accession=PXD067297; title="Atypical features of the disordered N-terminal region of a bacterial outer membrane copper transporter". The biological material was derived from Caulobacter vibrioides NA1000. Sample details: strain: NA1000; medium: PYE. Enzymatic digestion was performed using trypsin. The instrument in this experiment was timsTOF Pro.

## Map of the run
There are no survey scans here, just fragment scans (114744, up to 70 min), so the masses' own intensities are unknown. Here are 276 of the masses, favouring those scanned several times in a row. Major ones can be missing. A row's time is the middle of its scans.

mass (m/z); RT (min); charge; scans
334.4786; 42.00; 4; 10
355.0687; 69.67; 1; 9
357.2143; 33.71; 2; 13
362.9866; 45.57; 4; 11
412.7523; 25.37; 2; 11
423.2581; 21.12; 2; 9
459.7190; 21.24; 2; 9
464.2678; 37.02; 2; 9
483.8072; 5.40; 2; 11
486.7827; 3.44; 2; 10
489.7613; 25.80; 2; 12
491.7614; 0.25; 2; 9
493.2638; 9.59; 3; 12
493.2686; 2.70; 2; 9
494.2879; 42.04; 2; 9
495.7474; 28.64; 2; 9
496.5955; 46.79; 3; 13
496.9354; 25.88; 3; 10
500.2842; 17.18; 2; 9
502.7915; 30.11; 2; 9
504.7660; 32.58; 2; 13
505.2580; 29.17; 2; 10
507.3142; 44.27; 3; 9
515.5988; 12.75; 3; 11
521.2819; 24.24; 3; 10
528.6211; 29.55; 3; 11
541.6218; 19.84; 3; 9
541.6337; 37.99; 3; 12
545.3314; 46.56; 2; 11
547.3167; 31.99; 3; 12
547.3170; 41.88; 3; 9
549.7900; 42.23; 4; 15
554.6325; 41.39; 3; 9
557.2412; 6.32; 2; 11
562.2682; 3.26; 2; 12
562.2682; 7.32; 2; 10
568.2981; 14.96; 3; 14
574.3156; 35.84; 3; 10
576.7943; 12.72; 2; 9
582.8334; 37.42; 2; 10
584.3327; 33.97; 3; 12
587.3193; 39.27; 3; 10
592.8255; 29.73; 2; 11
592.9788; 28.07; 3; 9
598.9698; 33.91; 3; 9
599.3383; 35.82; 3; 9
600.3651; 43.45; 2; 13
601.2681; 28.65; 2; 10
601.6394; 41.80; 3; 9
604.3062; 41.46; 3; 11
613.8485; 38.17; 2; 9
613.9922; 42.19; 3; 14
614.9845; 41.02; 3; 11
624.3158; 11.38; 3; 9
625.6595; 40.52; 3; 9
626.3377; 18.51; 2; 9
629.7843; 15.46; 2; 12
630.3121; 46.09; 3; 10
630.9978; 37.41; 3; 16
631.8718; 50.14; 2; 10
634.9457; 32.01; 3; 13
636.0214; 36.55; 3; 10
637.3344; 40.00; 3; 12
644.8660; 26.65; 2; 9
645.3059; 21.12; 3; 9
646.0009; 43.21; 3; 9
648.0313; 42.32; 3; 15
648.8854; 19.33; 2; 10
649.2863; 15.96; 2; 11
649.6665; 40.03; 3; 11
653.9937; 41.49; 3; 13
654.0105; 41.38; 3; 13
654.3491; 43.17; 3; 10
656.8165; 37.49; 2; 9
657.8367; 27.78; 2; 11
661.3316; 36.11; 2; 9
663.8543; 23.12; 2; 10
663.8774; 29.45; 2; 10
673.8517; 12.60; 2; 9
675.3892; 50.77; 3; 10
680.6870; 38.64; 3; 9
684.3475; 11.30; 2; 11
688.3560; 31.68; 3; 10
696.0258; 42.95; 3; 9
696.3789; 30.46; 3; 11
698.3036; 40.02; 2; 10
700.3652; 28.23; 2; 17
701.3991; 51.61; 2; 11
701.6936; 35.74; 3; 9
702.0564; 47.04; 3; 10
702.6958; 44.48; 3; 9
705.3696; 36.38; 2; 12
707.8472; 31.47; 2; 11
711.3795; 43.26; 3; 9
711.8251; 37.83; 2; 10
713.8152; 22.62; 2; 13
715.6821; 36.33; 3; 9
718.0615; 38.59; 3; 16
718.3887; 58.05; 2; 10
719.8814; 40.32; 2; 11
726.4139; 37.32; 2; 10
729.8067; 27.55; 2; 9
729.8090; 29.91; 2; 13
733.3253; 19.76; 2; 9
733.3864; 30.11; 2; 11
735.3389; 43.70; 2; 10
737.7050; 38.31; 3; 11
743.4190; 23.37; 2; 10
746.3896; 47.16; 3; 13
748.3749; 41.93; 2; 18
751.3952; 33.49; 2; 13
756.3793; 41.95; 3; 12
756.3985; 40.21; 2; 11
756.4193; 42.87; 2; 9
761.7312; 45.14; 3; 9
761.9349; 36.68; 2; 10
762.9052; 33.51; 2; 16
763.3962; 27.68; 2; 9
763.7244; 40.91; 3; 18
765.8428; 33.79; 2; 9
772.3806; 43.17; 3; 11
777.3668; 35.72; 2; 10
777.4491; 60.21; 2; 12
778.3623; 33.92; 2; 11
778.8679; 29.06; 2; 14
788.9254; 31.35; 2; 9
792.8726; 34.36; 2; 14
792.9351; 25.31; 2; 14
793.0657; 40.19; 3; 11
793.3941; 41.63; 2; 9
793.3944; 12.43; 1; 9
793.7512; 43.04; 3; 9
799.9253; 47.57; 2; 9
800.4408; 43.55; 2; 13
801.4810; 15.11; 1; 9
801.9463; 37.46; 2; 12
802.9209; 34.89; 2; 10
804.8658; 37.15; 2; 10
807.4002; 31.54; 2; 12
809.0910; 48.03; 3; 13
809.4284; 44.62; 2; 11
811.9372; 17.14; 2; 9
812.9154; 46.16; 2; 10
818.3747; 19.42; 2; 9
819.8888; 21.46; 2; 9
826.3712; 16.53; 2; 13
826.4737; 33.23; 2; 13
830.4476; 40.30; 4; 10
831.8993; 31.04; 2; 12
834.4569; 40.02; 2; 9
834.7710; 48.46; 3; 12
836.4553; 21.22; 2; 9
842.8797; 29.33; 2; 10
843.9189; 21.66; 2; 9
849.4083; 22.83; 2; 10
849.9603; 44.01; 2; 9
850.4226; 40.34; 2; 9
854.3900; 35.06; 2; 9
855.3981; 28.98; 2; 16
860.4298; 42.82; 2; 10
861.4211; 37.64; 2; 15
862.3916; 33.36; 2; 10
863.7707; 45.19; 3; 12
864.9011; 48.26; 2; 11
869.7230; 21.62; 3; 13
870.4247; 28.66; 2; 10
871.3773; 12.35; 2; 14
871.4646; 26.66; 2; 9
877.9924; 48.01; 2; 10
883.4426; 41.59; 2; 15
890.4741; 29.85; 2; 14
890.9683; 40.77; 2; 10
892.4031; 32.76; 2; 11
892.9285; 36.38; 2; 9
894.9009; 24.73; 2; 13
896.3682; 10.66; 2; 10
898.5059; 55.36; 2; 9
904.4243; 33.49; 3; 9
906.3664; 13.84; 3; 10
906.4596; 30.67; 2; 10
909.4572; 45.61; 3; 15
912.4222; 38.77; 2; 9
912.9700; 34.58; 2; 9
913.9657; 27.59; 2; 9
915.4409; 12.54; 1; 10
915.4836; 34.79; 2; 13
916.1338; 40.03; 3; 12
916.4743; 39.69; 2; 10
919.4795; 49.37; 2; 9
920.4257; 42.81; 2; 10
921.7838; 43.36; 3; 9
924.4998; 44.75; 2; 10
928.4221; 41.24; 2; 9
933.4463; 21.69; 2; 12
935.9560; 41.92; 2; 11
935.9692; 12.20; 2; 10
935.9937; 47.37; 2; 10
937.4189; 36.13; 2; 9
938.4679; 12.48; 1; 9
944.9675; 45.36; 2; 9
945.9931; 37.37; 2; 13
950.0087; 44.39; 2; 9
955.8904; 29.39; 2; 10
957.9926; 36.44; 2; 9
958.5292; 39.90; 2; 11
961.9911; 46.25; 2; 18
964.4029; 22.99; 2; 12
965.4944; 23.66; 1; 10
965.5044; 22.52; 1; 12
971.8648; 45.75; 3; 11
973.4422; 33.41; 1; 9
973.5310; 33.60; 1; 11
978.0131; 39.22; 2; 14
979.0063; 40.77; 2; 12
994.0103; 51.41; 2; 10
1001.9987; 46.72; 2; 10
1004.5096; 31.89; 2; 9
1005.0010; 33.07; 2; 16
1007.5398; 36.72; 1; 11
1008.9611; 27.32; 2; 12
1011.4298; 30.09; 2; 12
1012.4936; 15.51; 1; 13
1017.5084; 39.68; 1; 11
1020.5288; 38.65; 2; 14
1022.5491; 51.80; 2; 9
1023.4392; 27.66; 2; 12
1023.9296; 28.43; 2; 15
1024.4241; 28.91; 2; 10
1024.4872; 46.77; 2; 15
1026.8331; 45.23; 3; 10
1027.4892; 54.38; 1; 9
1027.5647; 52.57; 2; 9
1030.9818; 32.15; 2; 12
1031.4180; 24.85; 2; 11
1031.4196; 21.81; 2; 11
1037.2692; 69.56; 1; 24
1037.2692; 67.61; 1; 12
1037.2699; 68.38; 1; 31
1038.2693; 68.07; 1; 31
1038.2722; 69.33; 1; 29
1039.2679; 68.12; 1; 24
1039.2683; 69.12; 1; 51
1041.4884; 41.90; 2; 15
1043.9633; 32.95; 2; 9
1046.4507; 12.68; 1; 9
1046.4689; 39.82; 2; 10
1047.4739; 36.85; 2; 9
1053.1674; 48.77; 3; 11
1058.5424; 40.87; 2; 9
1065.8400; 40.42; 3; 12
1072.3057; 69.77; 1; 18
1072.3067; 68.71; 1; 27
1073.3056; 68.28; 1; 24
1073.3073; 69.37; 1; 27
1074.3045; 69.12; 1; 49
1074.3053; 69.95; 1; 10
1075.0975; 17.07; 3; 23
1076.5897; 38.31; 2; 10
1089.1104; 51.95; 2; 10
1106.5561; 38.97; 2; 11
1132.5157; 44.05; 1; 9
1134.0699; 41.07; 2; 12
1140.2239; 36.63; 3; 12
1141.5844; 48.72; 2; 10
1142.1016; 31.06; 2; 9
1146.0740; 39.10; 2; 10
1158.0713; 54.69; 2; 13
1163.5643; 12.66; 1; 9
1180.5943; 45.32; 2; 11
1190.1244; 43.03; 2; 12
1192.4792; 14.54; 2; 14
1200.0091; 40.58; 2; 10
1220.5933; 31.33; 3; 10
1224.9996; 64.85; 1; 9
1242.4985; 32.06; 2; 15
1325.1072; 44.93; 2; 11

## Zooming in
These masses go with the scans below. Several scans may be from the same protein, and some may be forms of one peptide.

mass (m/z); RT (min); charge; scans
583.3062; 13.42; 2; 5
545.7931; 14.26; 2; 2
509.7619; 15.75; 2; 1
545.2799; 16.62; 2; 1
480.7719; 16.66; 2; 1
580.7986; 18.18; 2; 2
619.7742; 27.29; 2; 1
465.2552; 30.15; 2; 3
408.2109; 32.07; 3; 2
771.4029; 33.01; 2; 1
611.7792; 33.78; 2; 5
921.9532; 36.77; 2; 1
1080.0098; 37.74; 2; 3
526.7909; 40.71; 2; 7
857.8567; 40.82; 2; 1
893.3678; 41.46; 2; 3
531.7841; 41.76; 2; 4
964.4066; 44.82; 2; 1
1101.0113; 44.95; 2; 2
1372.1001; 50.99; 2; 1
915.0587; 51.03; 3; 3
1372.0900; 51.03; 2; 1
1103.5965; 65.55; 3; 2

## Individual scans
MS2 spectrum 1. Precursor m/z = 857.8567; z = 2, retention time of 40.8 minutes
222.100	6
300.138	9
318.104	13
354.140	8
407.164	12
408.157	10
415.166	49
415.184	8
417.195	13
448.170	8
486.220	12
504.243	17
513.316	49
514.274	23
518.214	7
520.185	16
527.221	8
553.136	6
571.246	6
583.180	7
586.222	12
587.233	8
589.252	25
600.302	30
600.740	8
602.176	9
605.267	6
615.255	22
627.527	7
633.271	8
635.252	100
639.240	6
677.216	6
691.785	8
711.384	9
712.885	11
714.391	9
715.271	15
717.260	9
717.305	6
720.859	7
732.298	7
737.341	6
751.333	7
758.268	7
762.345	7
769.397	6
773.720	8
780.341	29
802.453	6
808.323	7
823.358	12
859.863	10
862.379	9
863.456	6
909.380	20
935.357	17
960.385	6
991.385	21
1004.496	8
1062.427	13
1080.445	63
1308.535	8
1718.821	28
Putative IDs:
#1 ISSSEEFEGNPMADMA (75%)
Fragment annotation: [(407.164, "y4"), (635.252, "y6"), (935.357, "y9"), (633.271, "b6"), (780.341, "b7"), (909.380, "b8"), (1080.445, "b10"), (1308.535, "b12"), (520.185, "y5-H2O"), (486.220, "b5-H2O"), (615.255, "b6-H2O"), (1062.427, "b10-H2O"), (300.138, "PMA internal"), (415.166, "PMAD internal")]

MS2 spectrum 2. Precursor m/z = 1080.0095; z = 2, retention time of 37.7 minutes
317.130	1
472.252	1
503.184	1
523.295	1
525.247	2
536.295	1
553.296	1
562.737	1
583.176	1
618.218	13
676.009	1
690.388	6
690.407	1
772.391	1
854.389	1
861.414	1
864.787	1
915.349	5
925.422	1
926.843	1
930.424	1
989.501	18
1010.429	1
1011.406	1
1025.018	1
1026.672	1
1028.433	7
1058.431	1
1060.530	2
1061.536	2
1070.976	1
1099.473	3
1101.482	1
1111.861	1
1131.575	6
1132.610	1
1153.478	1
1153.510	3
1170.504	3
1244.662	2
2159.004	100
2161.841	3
Putative IDs:
#1 MNADADPAEIAAPSDPALYAR (90%)
Fragment annotation: [(690.388, "y6"), (989.501, "y9"), (1060.530, "y10"), (1131.575, "y11"), (1244.662, "y12"), (317.130, "b3"), (503.184, "b5"), (618.218, "b6"), (915.349, "b9"), (1028.433, "b10"), (1099.473, "b11"), (1170.504, "b12"), (1010.429, "b10-H2O"), (1011.406, "b10-NH3"), (1153.478, "b12-NH3"), (2159.004, "precursor"), (553.296, "PAEIAA internal"), (1061.536, "y10 M+1")]

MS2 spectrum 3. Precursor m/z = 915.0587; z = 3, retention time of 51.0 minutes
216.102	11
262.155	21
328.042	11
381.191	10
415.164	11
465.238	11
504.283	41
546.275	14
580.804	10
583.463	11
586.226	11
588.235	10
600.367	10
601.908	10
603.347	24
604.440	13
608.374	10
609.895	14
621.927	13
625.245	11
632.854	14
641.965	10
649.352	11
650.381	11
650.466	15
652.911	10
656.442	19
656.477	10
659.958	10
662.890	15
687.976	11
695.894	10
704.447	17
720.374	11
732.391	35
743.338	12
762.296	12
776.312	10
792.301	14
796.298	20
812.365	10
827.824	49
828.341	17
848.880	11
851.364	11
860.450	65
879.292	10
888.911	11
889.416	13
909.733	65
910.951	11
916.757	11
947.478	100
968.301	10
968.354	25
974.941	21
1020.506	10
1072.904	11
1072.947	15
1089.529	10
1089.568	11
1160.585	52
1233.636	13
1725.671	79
Putative IDs:
#1 SSSEEFEGNPMADMAAAASQEVELSR (90%)
Fragment annotation: [(262.155, "y2"), (504.283, "y4"), (603.347, "y5"), (732.391, "y6"), (860.450, "y7"), (947.478, "y8"), (1089.568, "y10"), (1160.585, "y11"), (580.804, "y11^2"), (888.911, "y17^2"), (796.298, "b7"), (1725.671, "b17"), (465.238, "y8-H2O^2"), (415.164, "PMAD internal"), (889.416, "y17^2 M+1")]

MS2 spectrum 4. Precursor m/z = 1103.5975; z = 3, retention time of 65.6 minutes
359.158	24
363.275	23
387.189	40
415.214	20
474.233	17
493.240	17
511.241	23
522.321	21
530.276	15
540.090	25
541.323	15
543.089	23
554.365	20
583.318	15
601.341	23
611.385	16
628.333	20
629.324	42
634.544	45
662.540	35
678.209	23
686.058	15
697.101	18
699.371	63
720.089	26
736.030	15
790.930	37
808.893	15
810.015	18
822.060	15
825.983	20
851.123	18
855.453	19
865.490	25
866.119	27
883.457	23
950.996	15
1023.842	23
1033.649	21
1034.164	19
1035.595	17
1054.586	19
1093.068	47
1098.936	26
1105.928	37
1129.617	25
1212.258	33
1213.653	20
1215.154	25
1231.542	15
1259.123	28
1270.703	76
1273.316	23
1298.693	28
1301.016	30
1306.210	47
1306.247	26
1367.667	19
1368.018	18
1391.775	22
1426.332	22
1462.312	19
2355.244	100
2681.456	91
Putative IDs:
#1 TVADAAVAALAVATLAEAAGTSRPFGPELLGLER (60%)
Fragment annotation: [(1093.068, "y21^2"), (2355.244, "y23"), (1213.653, "y24^2"), (2681.456, "y27"), (387.189, "b4"), (628.333, "b7"), (699.371, "b8"), (511.241, "b6-H2O"), (865.490, "b10-H2O"), (1035.595, "b12-H2O"), (1391.775, "b16-H2O")]

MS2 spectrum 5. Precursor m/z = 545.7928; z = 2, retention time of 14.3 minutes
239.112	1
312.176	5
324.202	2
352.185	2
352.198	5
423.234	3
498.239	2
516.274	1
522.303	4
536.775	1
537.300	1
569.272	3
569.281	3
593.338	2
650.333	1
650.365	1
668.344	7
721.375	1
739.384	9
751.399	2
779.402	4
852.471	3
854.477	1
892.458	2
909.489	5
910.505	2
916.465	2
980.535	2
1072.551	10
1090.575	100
Putative IDs: no peptide assigned

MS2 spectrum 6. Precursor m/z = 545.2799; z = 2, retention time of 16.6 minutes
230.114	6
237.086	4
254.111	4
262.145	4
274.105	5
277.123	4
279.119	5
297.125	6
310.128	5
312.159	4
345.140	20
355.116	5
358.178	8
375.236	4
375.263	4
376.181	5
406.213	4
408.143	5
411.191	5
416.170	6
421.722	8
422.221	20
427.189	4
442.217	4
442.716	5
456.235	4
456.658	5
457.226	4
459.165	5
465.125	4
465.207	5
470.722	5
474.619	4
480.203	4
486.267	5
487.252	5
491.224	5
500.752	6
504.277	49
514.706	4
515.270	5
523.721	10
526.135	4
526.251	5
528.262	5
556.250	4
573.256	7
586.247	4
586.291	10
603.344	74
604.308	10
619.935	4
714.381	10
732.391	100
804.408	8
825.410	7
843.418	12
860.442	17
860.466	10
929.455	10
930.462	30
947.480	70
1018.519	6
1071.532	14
Compared with scan 3, the neutral mass is about 1653.61 Da lighter. Recurring here: scan 3's y4, y5, y6, y7 and y8.
Putative IDs:
#1 AASQEVELSR (99%)
Fragment annotation: [(375.236, "y3"), (504.277, "y4"), (603.344, "y5"), (732.391, "y6"), (860.442, "y7"), (947.480, "y8"), (1018.519, "y9"), (230.114, "b3"), (358.178, "b4"), (586.291, "b6"), (486.267, "y4-H2O"), (487.252, "y4-NH3"), (714.381, "y6-H2O"), (843.418, "y7-NH3"), (421.722, "y7-H2O^2"), (422.221, "y7-NH3^2"), (930.462, "y8-NH3"), (500.752, "y9-H2O^2"), (345.140, "SQE internal")]

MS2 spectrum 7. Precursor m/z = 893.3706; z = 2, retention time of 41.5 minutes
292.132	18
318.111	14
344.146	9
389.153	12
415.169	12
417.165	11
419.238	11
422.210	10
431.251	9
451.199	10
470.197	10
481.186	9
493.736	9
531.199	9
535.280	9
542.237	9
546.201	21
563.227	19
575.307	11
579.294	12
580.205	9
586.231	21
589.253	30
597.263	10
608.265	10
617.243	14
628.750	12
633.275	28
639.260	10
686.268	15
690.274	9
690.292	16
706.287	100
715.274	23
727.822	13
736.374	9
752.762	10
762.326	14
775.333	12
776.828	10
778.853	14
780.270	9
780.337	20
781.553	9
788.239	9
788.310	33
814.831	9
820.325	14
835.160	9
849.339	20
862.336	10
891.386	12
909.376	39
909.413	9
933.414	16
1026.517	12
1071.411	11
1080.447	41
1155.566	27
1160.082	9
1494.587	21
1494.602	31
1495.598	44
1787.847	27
Putative IDs:
#1 ISSSEEFEGNPMADMAA (90%)
Fragment annotation: [(292.132, "y3"), (706.287, "y7"), (820.325, "y8"), (633.275, "b6"), (780.337, "b7"), (909.376, "b8"), (1080.447, "b10"), (1494.602, "b14"), (389.153, "y4-H2O"), (762.326, "b7-H2O"), (318.111, "MAD internal"), (546.201, "PMADM internal"), (617.243, "PMADMA internal"), (1495.598, "b14 M+1")]

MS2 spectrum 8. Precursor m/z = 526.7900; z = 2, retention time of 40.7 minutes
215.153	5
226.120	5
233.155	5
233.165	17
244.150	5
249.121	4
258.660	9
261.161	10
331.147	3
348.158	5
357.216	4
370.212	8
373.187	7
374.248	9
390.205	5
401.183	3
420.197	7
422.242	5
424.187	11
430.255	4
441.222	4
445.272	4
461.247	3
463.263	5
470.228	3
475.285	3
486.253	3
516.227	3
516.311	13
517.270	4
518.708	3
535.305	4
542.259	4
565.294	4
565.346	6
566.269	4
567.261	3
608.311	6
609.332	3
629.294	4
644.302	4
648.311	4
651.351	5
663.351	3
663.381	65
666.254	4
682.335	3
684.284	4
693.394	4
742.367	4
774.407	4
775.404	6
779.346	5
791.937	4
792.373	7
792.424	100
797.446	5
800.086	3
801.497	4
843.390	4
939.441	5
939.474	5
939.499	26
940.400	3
Putative IDs:
#1 IFEFAALNK (99%)
Fragment annotation: [(445.272, "y4"), (516.311, "y5"), (258.660, "y5^2"), (663.381, "y6"), (939.499, "y8"), (261.161, "b2"), (390.205, "b3"), (608.311, "b5"), (792.424, "b7"), (357.216, "y3-NH3"), (775.404, "y7-NH3"), (461.247, "y8-H2O^2"), (774.407, "b7-H2O"), (233.165, "a2"), (348.158, "EFA internal"), (424.187, "FEF internal")]

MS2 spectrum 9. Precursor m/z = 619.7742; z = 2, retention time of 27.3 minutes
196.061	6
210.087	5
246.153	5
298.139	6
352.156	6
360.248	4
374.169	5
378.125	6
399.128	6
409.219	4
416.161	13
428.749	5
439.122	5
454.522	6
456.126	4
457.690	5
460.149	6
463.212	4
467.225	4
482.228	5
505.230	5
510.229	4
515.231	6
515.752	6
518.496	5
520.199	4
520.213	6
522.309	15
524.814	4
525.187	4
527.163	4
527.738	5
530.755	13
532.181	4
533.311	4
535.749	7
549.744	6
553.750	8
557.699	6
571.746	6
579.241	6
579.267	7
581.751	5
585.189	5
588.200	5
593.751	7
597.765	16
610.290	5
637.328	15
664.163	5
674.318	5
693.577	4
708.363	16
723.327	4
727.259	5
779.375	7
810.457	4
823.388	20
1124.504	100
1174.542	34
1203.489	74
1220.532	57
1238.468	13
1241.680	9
Putative IDs:
#1 NPGM(ox)DADLFSR (99%)
Fragment annotation: [(409.219, "y3"), (522.309, "y4"), (637.328, "y5"), (708.363, "y6"), (823.388, "y7"), (1124.504, "y10"), (416.161, "b4"), (505.230, "y9-H2O^2"), (553.750, "y10-H2O^2"), (399.128, "b4-NH3"), (585.189, "b6-NH3")]

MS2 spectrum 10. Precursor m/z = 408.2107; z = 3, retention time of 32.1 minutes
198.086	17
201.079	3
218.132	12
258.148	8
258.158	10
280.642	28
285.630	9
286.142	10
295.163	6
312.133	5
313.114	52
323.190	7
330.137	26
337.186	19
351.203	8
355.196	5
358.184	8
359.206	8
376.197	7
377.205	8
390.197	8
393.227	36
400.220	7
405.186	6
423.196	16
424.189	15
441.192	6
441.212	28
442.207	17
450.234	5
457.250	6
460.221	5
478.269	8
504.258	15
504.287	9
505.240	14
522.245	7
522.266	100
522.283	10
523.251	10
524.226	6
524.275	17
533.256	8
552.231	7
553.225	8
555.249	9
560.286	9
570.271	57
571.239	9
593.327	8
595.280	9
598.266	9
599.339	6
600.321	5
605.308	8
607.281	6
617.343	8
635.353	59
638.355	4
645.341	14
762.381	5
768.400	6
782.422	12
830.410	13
Putative IDs:
#1 QSD(-h2o)KFLEAFR (45%)
#2 QS(-h2o)DKFLEAFR (40%)
Fragment annotation (top candidate): [(393.227, "y3"), (522.266, "y4"), (635.353, "y5"), (782.422, "y6"), (313.114, "b3"), (441.212, "b4"), (830.410, "b7"), (376.197, "y3-NH3"), (504.258, "y4-H2O"), (505.240, "y4-NH3"), (617.343, "y5-H2O"), (198.086, "b2-H2O"), (423.196, "b4-H2O"), (424.189, "b4-NH3"), (570.271, "b5-H2O"), (460.221, "SD(-h2o)KF internal")]

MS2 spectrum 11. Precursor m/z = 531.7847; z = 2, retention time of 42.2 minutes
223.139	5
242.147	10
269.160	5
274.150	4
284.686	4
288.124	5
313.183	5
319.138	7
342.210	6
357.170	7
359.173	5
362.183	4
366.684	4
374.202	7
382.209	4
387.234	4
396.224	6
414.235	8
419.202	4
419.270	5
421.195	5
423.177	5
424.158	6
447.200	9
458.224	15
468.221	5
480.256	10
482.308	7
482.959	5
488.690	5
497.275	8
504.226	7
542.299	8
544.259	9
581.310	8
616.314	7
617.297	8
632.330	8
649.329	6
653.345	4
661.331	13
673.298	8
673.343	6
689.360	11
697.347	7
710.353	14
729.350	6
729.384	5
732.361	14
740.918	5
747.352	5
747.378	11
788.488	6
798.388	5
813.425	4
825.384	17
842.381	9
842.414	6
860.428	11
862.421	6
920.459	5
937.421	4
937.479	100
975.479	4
Putative IDs:
#1 AGLATQFGNLA (99%)
Fragment annotation: [(374.202, "y4"), (649.329, "y6"), (242.147, "b3"), (313.183, "b4"), (414.235, "b5"), (542.299, "b6"), (689.360, "b7"), (860.428, "b9"), (732.361, "y7-H2O"), (396.224, "b5-H2O"), (729.350, "b8-NH3"), (842.414, "b9-H2O")]

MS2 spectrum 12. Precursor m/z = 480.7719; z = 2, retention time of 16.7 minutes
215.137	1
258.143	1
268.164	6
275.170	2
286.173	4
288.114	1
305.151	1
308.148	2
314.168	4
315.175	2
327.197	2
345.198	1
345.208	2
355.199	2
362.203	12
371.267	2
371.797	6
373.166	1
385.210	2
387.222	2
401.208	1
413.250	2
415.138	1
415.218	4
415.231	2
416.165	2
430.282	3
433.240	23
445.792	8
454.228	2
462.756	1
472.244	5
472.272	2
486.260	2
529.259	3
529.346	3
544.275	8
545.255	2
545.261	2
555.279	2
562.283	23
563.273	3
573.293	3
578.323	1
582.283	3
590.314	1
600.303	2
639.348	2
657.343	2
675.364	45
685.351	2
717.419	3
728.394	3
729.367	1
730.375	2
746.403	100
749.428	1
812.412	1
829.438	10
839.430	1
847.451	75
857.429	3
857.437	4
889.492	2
Putative IDs:
#1 ITALEASQK (99%)
Fragment annotation: [(275.170, "y2"), (362.203, "y3"), (433.240, "y4"), (562.283, "y5"), (675.364, "y6"), (746.403, "y7"), (847.451, "y8"), (215.137, "b2"), (286.173, "b3"), (258.143, "y2-NH3"), (415.231, "y4-H2O"), (544.275, "y5-H2O"), (545.255, "y5-NH3"), (728.394, "y7-H2O"), (729.367, "y7-NH3"), (829.438, "y8-H2O"), (268.164, "b3-H2O"), (314.168, "ALE internal"), (385.210, "ALEA internal"), (415.218, "TALE internal")]

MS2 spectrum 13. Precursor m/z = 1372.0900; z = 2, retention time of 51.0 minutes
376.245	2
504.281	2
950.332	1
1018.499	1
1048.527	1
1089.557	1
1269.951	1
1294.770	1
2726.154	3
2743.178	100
Putative IDs:
#1 SSSEEFEGNPMADMAAAASQEVELSR (60%)
Fragment annotation: [(504.281, "y4"), (1018.499, "y9"), (1089.557, "y10"), (950.332, "b9-NH3"), (2743.178, "precursor")]

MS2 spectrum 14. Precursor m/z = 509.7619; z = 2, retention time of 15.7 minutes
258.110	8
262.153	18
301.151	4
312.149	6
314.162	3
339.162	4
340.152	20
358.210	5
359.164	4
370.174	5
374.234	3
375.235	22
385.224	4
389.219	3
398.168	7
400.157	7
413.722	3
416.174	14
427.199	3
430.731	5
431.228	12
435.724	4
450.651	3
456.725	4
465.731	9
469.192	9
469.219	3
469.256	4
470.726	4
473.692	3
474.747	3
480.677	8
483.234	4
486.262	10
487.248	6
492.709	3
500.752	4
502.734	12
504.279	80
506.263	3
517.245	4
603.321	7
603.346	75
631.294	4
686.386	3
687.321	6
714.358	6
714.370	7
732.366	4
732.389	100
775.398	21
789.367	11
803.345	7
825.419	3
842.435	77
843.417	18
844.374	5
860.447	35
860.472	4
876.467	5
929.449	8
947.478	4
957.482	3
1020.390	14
Against scan 6, the neutral mass is about 71.04 Da lighter. Recurring here: scan 6's y3, y4, y5, y6, y7 and y8.
Putative IDs:
#1 ASQEVELSR (99%)
Fragment annotation: [(262.153, "y2"), (375.235, "y3"), (504.279, "y4"), (603.346, "y5"), (732.389, "y6"), (860.447, "y7"), (430.731, "y7^2"), (947.478, "y8"), (416.174, "b4"), (358.210, "y3-NH3"), (486.262, "y4-H2O"), (487.248, "y4-NH3"), (842.435, "y7-H2O"), (843.417, "y7-NH3"), (465.731, "y8-NH3^2"), (398.168, "b4-H2O"), (500.752, "precursor-H2O^2"), (258.110, "QE internal")]

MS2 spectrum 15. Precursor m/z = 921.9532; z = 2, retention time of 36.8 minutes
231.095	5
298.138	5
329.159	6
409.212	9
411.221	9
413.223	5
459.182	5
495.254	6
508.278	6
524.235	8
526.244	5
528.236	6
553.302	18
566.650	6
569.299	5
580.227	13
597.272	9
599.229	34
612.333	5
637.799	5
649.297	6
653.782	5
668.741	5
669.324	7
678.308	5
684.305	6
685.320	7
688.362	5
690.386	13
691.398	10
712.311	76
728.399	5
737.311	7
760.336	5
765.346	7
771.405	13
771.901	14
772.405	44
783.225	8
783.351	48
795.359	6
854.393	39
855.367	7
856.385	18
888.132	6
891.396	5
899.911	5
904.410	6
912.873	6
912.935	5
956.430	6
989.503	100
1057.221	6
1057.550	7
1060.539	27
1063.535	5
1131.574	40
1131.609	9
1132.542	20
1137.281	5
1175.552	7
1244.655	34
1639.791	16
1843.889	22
Compared with scan 2, the neutral mass is about 316.11 Da lighter. The peaks in common include scan 2's y6, y9, y10, y11 and y12. Shifted by that mass: that scan's b9 to 599.229 (b6 here), b10 to 712.311 (b7 here), b11 to 783.351 (b8 here), b12 to 854.393 (b9 here).
Putative IDs:
#1 DADPAEIAAPSDPALYAR (90%)
Fragment annotation: [(409.212, "y3"), (690.386, "y6"), (989.503, "y9"), (495.254, "y9^2"), (1060.539, "y10"), (1131.574, "y11"), (1244.655, "y12"), (771.405, "y15^2"), (599.229, "b6"), (712.311, "b7"), (783.351, "b8"), (854.393, "b9"), (1639.791, "y16-NH3"), (765.346, "b8-H2O"), (912.935, "precursor-H2O^2"), (298.138, "PAE internal"), (411.221, "PAEI internal"), (771.901, "y15^2 M+1")]

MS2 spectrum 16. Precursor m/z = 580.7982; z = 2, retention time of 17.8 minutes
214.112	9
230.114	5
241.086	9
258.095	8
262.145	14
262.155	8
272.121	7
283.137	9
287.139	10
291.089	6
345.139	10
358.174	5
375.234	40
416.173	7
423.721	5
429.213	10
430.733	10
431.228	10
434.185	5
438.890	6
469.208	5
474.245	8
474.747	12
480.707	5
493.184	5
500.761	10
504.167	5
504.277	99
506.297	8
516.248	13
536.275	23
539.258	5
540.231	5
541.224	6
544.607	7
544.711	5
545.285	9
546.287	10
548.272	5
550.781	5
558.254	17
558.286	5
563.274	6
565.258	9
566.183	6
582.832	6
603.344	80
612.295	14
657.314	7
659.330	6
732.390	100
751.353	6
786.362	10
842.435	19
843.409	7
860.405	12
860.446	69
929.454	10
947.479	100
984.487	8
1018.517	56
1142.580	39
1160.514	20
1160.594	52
Against scan 6, this peptide measures about 71.04 Da heavier. Shared peaks include that scan's y3, y4, y5, y6, y7, y8 and y9. Moved by the same mass: scan 6's b4 to 429.213 (b5 here), b6 to 657.314 (b7 here).
Putative IDs:
#1 AAASQEVELSR (99%)
Fragment annotation: [(262.155, "y2"), (375.234, "y3"), (504.277, "y4"), (603.344, "y5"), (732.390, "y6"), (860.446, "y7"), (430.733, "y7^2"), (947.479, "y8"), (474.245, "y8^2"), (1018.517, "y9"), (545.285, "y10^2"), (429.213, "b5"), (558.254, "b6"), (657.314, "b7"), (786.362, "b8"), (842.435, "y7-H2O"), (843.409, "y7-NH3"), (929.454, "y8-H2O"), (500.761, "y9-H2O^2"), (536.275, "y10-H2O^2"), (283.137, "b4-H2O"), (540.231, "b6-H2O"), (541.224, "b6-NH3"), (1160.594, "precursor"), (230.114, "AAS internal"), (345.139, "SQE internal"), (358.174, "AASQ internal")]

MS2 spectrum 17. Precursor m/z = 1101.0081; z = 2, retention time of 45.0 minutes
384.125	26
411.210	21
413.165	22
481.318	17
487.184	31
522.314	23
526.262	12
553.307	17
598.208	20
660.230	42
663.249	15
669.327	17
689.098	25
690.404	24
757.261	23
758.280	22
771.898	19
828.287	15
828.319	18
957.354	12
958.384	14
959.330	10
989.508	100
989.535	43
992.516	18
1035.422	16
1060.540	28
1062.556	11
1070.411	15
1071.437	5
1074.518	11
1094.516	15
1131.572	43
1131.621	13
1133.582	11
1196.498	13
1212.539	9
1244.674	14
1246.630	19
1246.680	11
Against scan 2, the neutral mass is about 42.00 Da heavier. The peaks in common include scan 2's y6, y9, y10, y11 and y12. Moved by the same mass: scan 2's b6 to 660.230, b9 to 957.354.
Putative IDs:
#1 (ac)-MNADADPAEIAAPSDPALYAR (90%)
Fragment annotation: [(522.314, "y4"), (690.404, "y6"), (989.508, "y9"), (1060.540, "y10"), (1131.572, "y11"), (1244.674, "y12"), (660.230, "b6"), (828.319, "b8"), (957.354, "b9"), (1212.539, "b12"), (413.165, "DPAE internal")]

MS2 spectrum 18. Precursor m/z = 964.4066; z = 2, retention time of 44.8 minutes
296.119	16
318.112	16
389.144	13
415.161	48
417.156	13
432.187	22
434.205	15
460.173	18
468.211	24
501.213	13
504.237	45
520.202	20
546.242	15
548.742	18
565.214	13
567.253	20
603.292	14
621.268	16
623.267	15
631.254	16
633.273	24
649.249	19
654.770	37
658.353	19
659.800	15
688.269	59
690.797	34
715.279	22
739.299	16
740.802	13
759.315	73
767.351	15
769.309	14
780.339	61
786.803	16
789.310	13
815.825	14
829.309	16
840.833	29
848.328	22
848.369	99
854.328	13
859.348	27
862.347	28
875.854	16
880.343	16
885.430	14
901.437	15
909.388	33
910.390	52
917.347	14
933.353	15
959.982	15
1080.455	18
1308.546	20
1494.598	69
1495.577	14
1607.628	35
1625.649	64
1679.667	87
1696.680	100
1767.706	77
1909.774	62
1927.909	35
Compared with scan 7, this peptide measures about 142.07 Da heavier. Recurring here: scan 7's b6, b7, b8, b10 and b14. Shifted by that mass: that scan's y3 to 434.205 (y5 here), y7 to 848.369 (y9 here).
Putative IDs:
#1 ISSSEEFEGNPMADMAAAA (99%)
Fragment annotation: [(434.205, "y5"), (848.369, "y9"), (504.237, "b5"), (633.273, "b6"), (780.339, "b7"), (909.388, "b8"), (1080.455, "b10"), (1308.546, "b12"), (1494.598, "b14"), (1625.649, "b15"), (1696.680, "b16"), (1767.706, "b17"), (1607.628, "b15-H2O"), (1679.667, "b16-NH3"), (318.112, "MAD internal")]

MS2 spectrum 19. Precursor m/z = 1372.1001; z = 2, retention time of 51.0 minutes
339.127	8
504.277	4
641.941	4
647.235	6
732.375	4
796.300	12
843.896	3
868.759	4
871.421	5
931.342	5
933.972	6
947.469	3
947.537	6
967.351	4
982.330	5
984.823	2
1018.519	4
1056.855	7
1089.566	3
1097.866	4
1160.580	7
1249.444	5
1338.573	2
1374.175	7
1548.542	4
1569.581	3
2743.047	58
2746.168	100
Same neutral mass as scan 3, at another charge and at about the same time. Recurring here: scan 3's b7, y4, y6, y8, y10 and y11.
Putative IDs:
#1 SSSEEFEGNPMADMAAAASQEVELSR (90%)
Fragment annotation: [(504.277, "y4"), (732.375, "y6"), (947.469, "y8"), (1018.519, "y9"), (1089.566, "y10"), (1160.580, "y11"), (796.300, "b7"), (967.351, "b9"), (1249.444, "b12-NH3")]

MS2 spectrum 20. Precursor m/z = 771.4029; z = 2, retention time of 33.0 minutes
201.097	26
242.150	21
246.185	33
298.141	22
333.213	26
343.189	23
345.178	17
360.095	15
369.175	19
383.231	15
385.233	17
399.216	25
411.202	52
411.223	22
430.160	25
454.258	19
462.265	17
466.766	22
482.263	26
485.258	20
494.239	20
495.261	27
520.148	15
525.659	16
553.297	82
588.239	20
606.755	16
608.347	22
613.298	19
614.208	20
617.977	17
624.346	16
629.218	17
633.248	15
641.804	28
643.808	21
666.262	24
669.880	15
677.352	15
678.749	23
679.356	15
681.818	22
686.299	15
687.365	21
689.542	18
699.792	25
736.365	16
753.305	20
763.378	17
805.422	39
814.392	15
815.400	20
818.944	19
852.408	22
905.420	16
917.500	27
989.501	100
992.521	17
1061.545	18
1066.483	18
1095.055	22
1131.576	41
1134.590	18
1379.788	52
Against scan 15, this peptide measures about 301.10 Da lighter. Recurring here: that scan's y9, y9^2 and y11. Moved by the same mass: scan 15's b8 to 482.263 (b5 here), b9 to 553.297 (b6 here).
Putative IDs:
#1 PAEIAAPSDPALYAR (99%)
Fragment annotation: [(805.422, "y7"), (989.501, "y9"), (495.261, "y9^2"), (1131.576, "y11"), (687.365, "y13^2"), (298.141, "b3"), (411.223, "b4"), (482.263, "b5"), (553.297, "b6"), (852.408, "b9"), (383.231, "a4")]

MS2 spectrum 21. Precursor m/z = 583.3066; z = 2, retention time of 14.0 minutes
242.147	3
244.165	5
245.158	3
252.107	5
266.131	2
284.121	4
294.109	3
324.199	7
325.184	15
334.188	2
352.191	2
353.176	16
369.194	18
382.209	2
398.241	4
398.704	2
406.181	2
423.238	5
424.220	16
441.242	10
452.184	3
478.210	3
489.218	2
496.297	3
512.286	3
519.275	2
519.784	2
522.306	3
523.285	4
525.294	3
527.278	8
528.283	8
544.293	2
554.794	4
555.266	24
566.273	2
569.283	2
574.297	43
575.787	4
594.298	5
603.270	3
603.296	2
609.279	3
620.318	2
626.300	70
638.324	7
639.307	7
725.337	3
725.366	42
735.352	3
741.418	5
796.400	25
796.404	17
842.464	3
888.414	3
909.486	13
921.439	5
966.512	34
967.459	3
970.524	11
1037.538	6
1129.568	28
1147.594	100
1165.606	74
Putative IDs:
#1 QAGLAVAGEH(cam)R (75%)
Fragment annotation: [(369.194, "y2"), (555.266, "y4"), (626.300, "y5"), (725.366, "y6"), (796.404, "y7"), (398.704, "y7^2"), (909.486, "y8"), (966.512, "y9"), (1037.538, "y10"), (519.275, "y10^2"), (441.242, "b5"), (609.279, "y5-NH3"), (352.191, "b4-H2O"), (353.176, "b4-NH3"), (423.238, "b5-H2O"), (424.220, "b5-NH3"), (522.306, "b6-H2O"), (523.285, "b6-NH3"), (574.297, "precursor-H2O^2"), (1165.606, "precursor"), (242.147, "AGL internal"), (452.184, "AGEH(cam) internal")]

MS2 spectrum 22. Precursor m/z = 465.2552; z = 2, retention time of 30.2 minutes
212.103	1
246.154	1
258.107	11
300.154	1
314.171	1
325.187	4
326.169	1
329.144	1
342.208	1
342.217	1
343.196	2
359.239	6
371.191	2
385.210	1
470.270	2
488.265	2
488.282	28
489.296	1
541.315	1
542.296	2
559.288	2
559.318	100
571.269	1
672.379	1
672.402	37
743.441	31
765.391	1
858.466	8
Putative IDs:
#1 ADALAELAR (99%)
Fragment annotation: [(246.154, "y2"), (359.239, "y3"), (488.282, "y4"), (559.318, "y5"), (672.402, "y6"), (743.441, "y7"), (858.466, "y8"), (258.107, "b3"), (371.191, "b4"), (571.269, "b6"), (470.270, "y4-H2O"), (542.296, "y5-NH3"), (343.196, "a4"), (300.154, "DAL internal"), (314.171, "LAE internal"), (385.210, "ALAE internal")]

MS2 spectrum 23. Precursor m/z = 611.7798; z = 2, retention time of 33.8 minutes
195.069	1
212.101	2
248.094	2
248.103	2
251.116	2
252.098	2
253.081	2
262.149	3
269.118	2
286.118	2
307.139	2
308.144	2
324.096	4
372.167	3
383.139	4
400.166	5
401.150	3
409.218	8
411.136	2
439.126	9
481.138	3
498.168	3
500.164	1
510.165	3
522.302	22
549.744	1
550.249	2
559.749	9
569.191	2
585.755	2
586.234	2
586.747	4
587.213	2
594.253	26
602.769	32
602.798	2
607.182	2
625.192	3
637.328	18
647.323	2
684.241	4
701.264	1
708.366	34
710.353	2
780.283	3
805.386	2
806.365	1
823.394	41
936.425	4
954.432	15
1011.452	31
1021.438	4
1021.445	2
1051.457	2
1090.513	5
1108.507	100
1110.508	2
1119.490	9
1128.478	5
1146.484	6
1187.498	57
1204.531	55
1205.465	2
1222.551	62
Compared with scan 9, the neutral mass is about 15.99 Da lighter. Shared peaks include that scan's y3, y4, y5, y6 and y7. Moved by the same mass: scan 9's b4 to 400.166, y10 to 1108.507.
Putative IDs:
#1 NPGMDADLFSR (99%)
Fragment annotation: [(262.149, "y2"), (409.218, "y3"), (522.302, "y4"), (637.328, "y5"), (708.366, "y6"), (823.394, "y7"), (954.432, "y8"), (1011.452, "y9"), (1108.507, "y10"), (212.101, "b2"), (400.166, "b4"), (586.234, "b6"), (805.386, "y7-H2O"), (806.365, "y7-NH3"), (936.425, "y8-H2O"), (251.116, "b3-H2O"), (252.098, "b3-NH3"), (383.139, "b4-NH3"), (498.168, "b5-NH3"), (372.167, "a4"), (602.769, "precursor-H2O^2"), (1222.551, "precursor"), (401.150, "PGMD internal"), (587.213, "PGMDAD internal")]

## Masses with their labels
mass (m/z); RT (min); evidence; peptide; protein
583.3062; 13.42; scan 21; QAGLAVAGEH(cam)R (uncertain); exbB, if the peptide is right
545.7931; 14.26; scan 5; unknown; -
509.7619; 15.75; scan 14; ASQEVELSR; exbB
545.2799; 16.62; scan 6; AASQEVELSR; exbB
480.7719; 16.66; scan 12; ITALEASQK; Inner membrane protein (A0A0H3C2N3)
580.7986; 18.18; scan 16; AAASQEVELSR; exbB
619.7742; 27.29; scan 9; NPGM(ox)DADLFSR; Inner membrane protein (A0A0H3C2N3)
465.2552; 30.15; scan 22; ADALAELAR; Inner membrane protein (A0A0H3C2N3)
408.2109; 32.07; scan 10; QSD(-h2o)KFLEAFR (site uncertain); exbB
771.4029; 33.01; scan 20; PAEIAAPSDPALYAR; Inner membrane protein (A0A0H3C2N3)
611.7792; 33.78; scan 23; NPGMDADLFSR; Inner membrane protein (A0A0H3C2N3)
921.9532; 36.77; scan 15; DADPAEIAAPSDPALYAR; Inner membrane protein (A0A0H3C2N3)
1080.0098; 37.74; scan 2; MNADADPAEIAAPSDPALYAR; Inner membrane protein (A0A0H3C2N3)
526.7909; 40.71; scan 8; IFEFAALNK; exbB
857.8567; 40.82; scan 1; ISSSEEFEGNPMADMA (uncertain); exbB, if the peptide is right
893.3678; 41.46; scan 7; ISSSEEFEGNPMADMAA; exbB
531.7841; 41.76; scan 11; AGLATQFGNLA; Inner membrane protein (A0A0H3C2N3)
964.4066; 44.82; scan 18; ISSSEEFEGNPMADMAAAA; exbB
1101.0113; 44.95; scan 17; (ac)-MNADADPAEIAAPSDPALYAR; Inner membrane protein (A0A0H3C2N3)
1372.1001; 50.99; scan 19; SSSEEFEGNPMADMAAAASQEVELSR; exbB
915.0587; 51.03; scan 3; SSSEEFEGNPMADMAAAASQEVELSR; exbB
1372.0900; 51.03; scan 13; SSSEEFEGNPMADMAAAASQEVELSR (uncertain); exbB, if the peptide is right
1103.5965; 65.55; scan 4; TVADAAVAALAVATLAEAAGTSRPFGPELLGLER (uncertain); Inner membrane protein (A0A0H3C2N3), if the peptide is right

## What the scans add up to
- Scans 2, 9, 11, 12, 15, 17, 20, 22 and 23: 7 peptides of Inner membrane protein (CCNA_00072, A0A0H3C2N3). These scans cover residues 1-21, 108-116, 173-183, 192-202 and 280-288 of its 298 residues. Scan 4 may belong here too.
- Scans 3, 6, 7, 8, 10, 14, 16, 18 and 19: 8 peptides of TonB accessory protein exbB (exbB, A0A0H3CAE9). These scans cover residues 112-130 and 141-167 of its 302 residues. Scans 1, 13 and 21 may belong here too.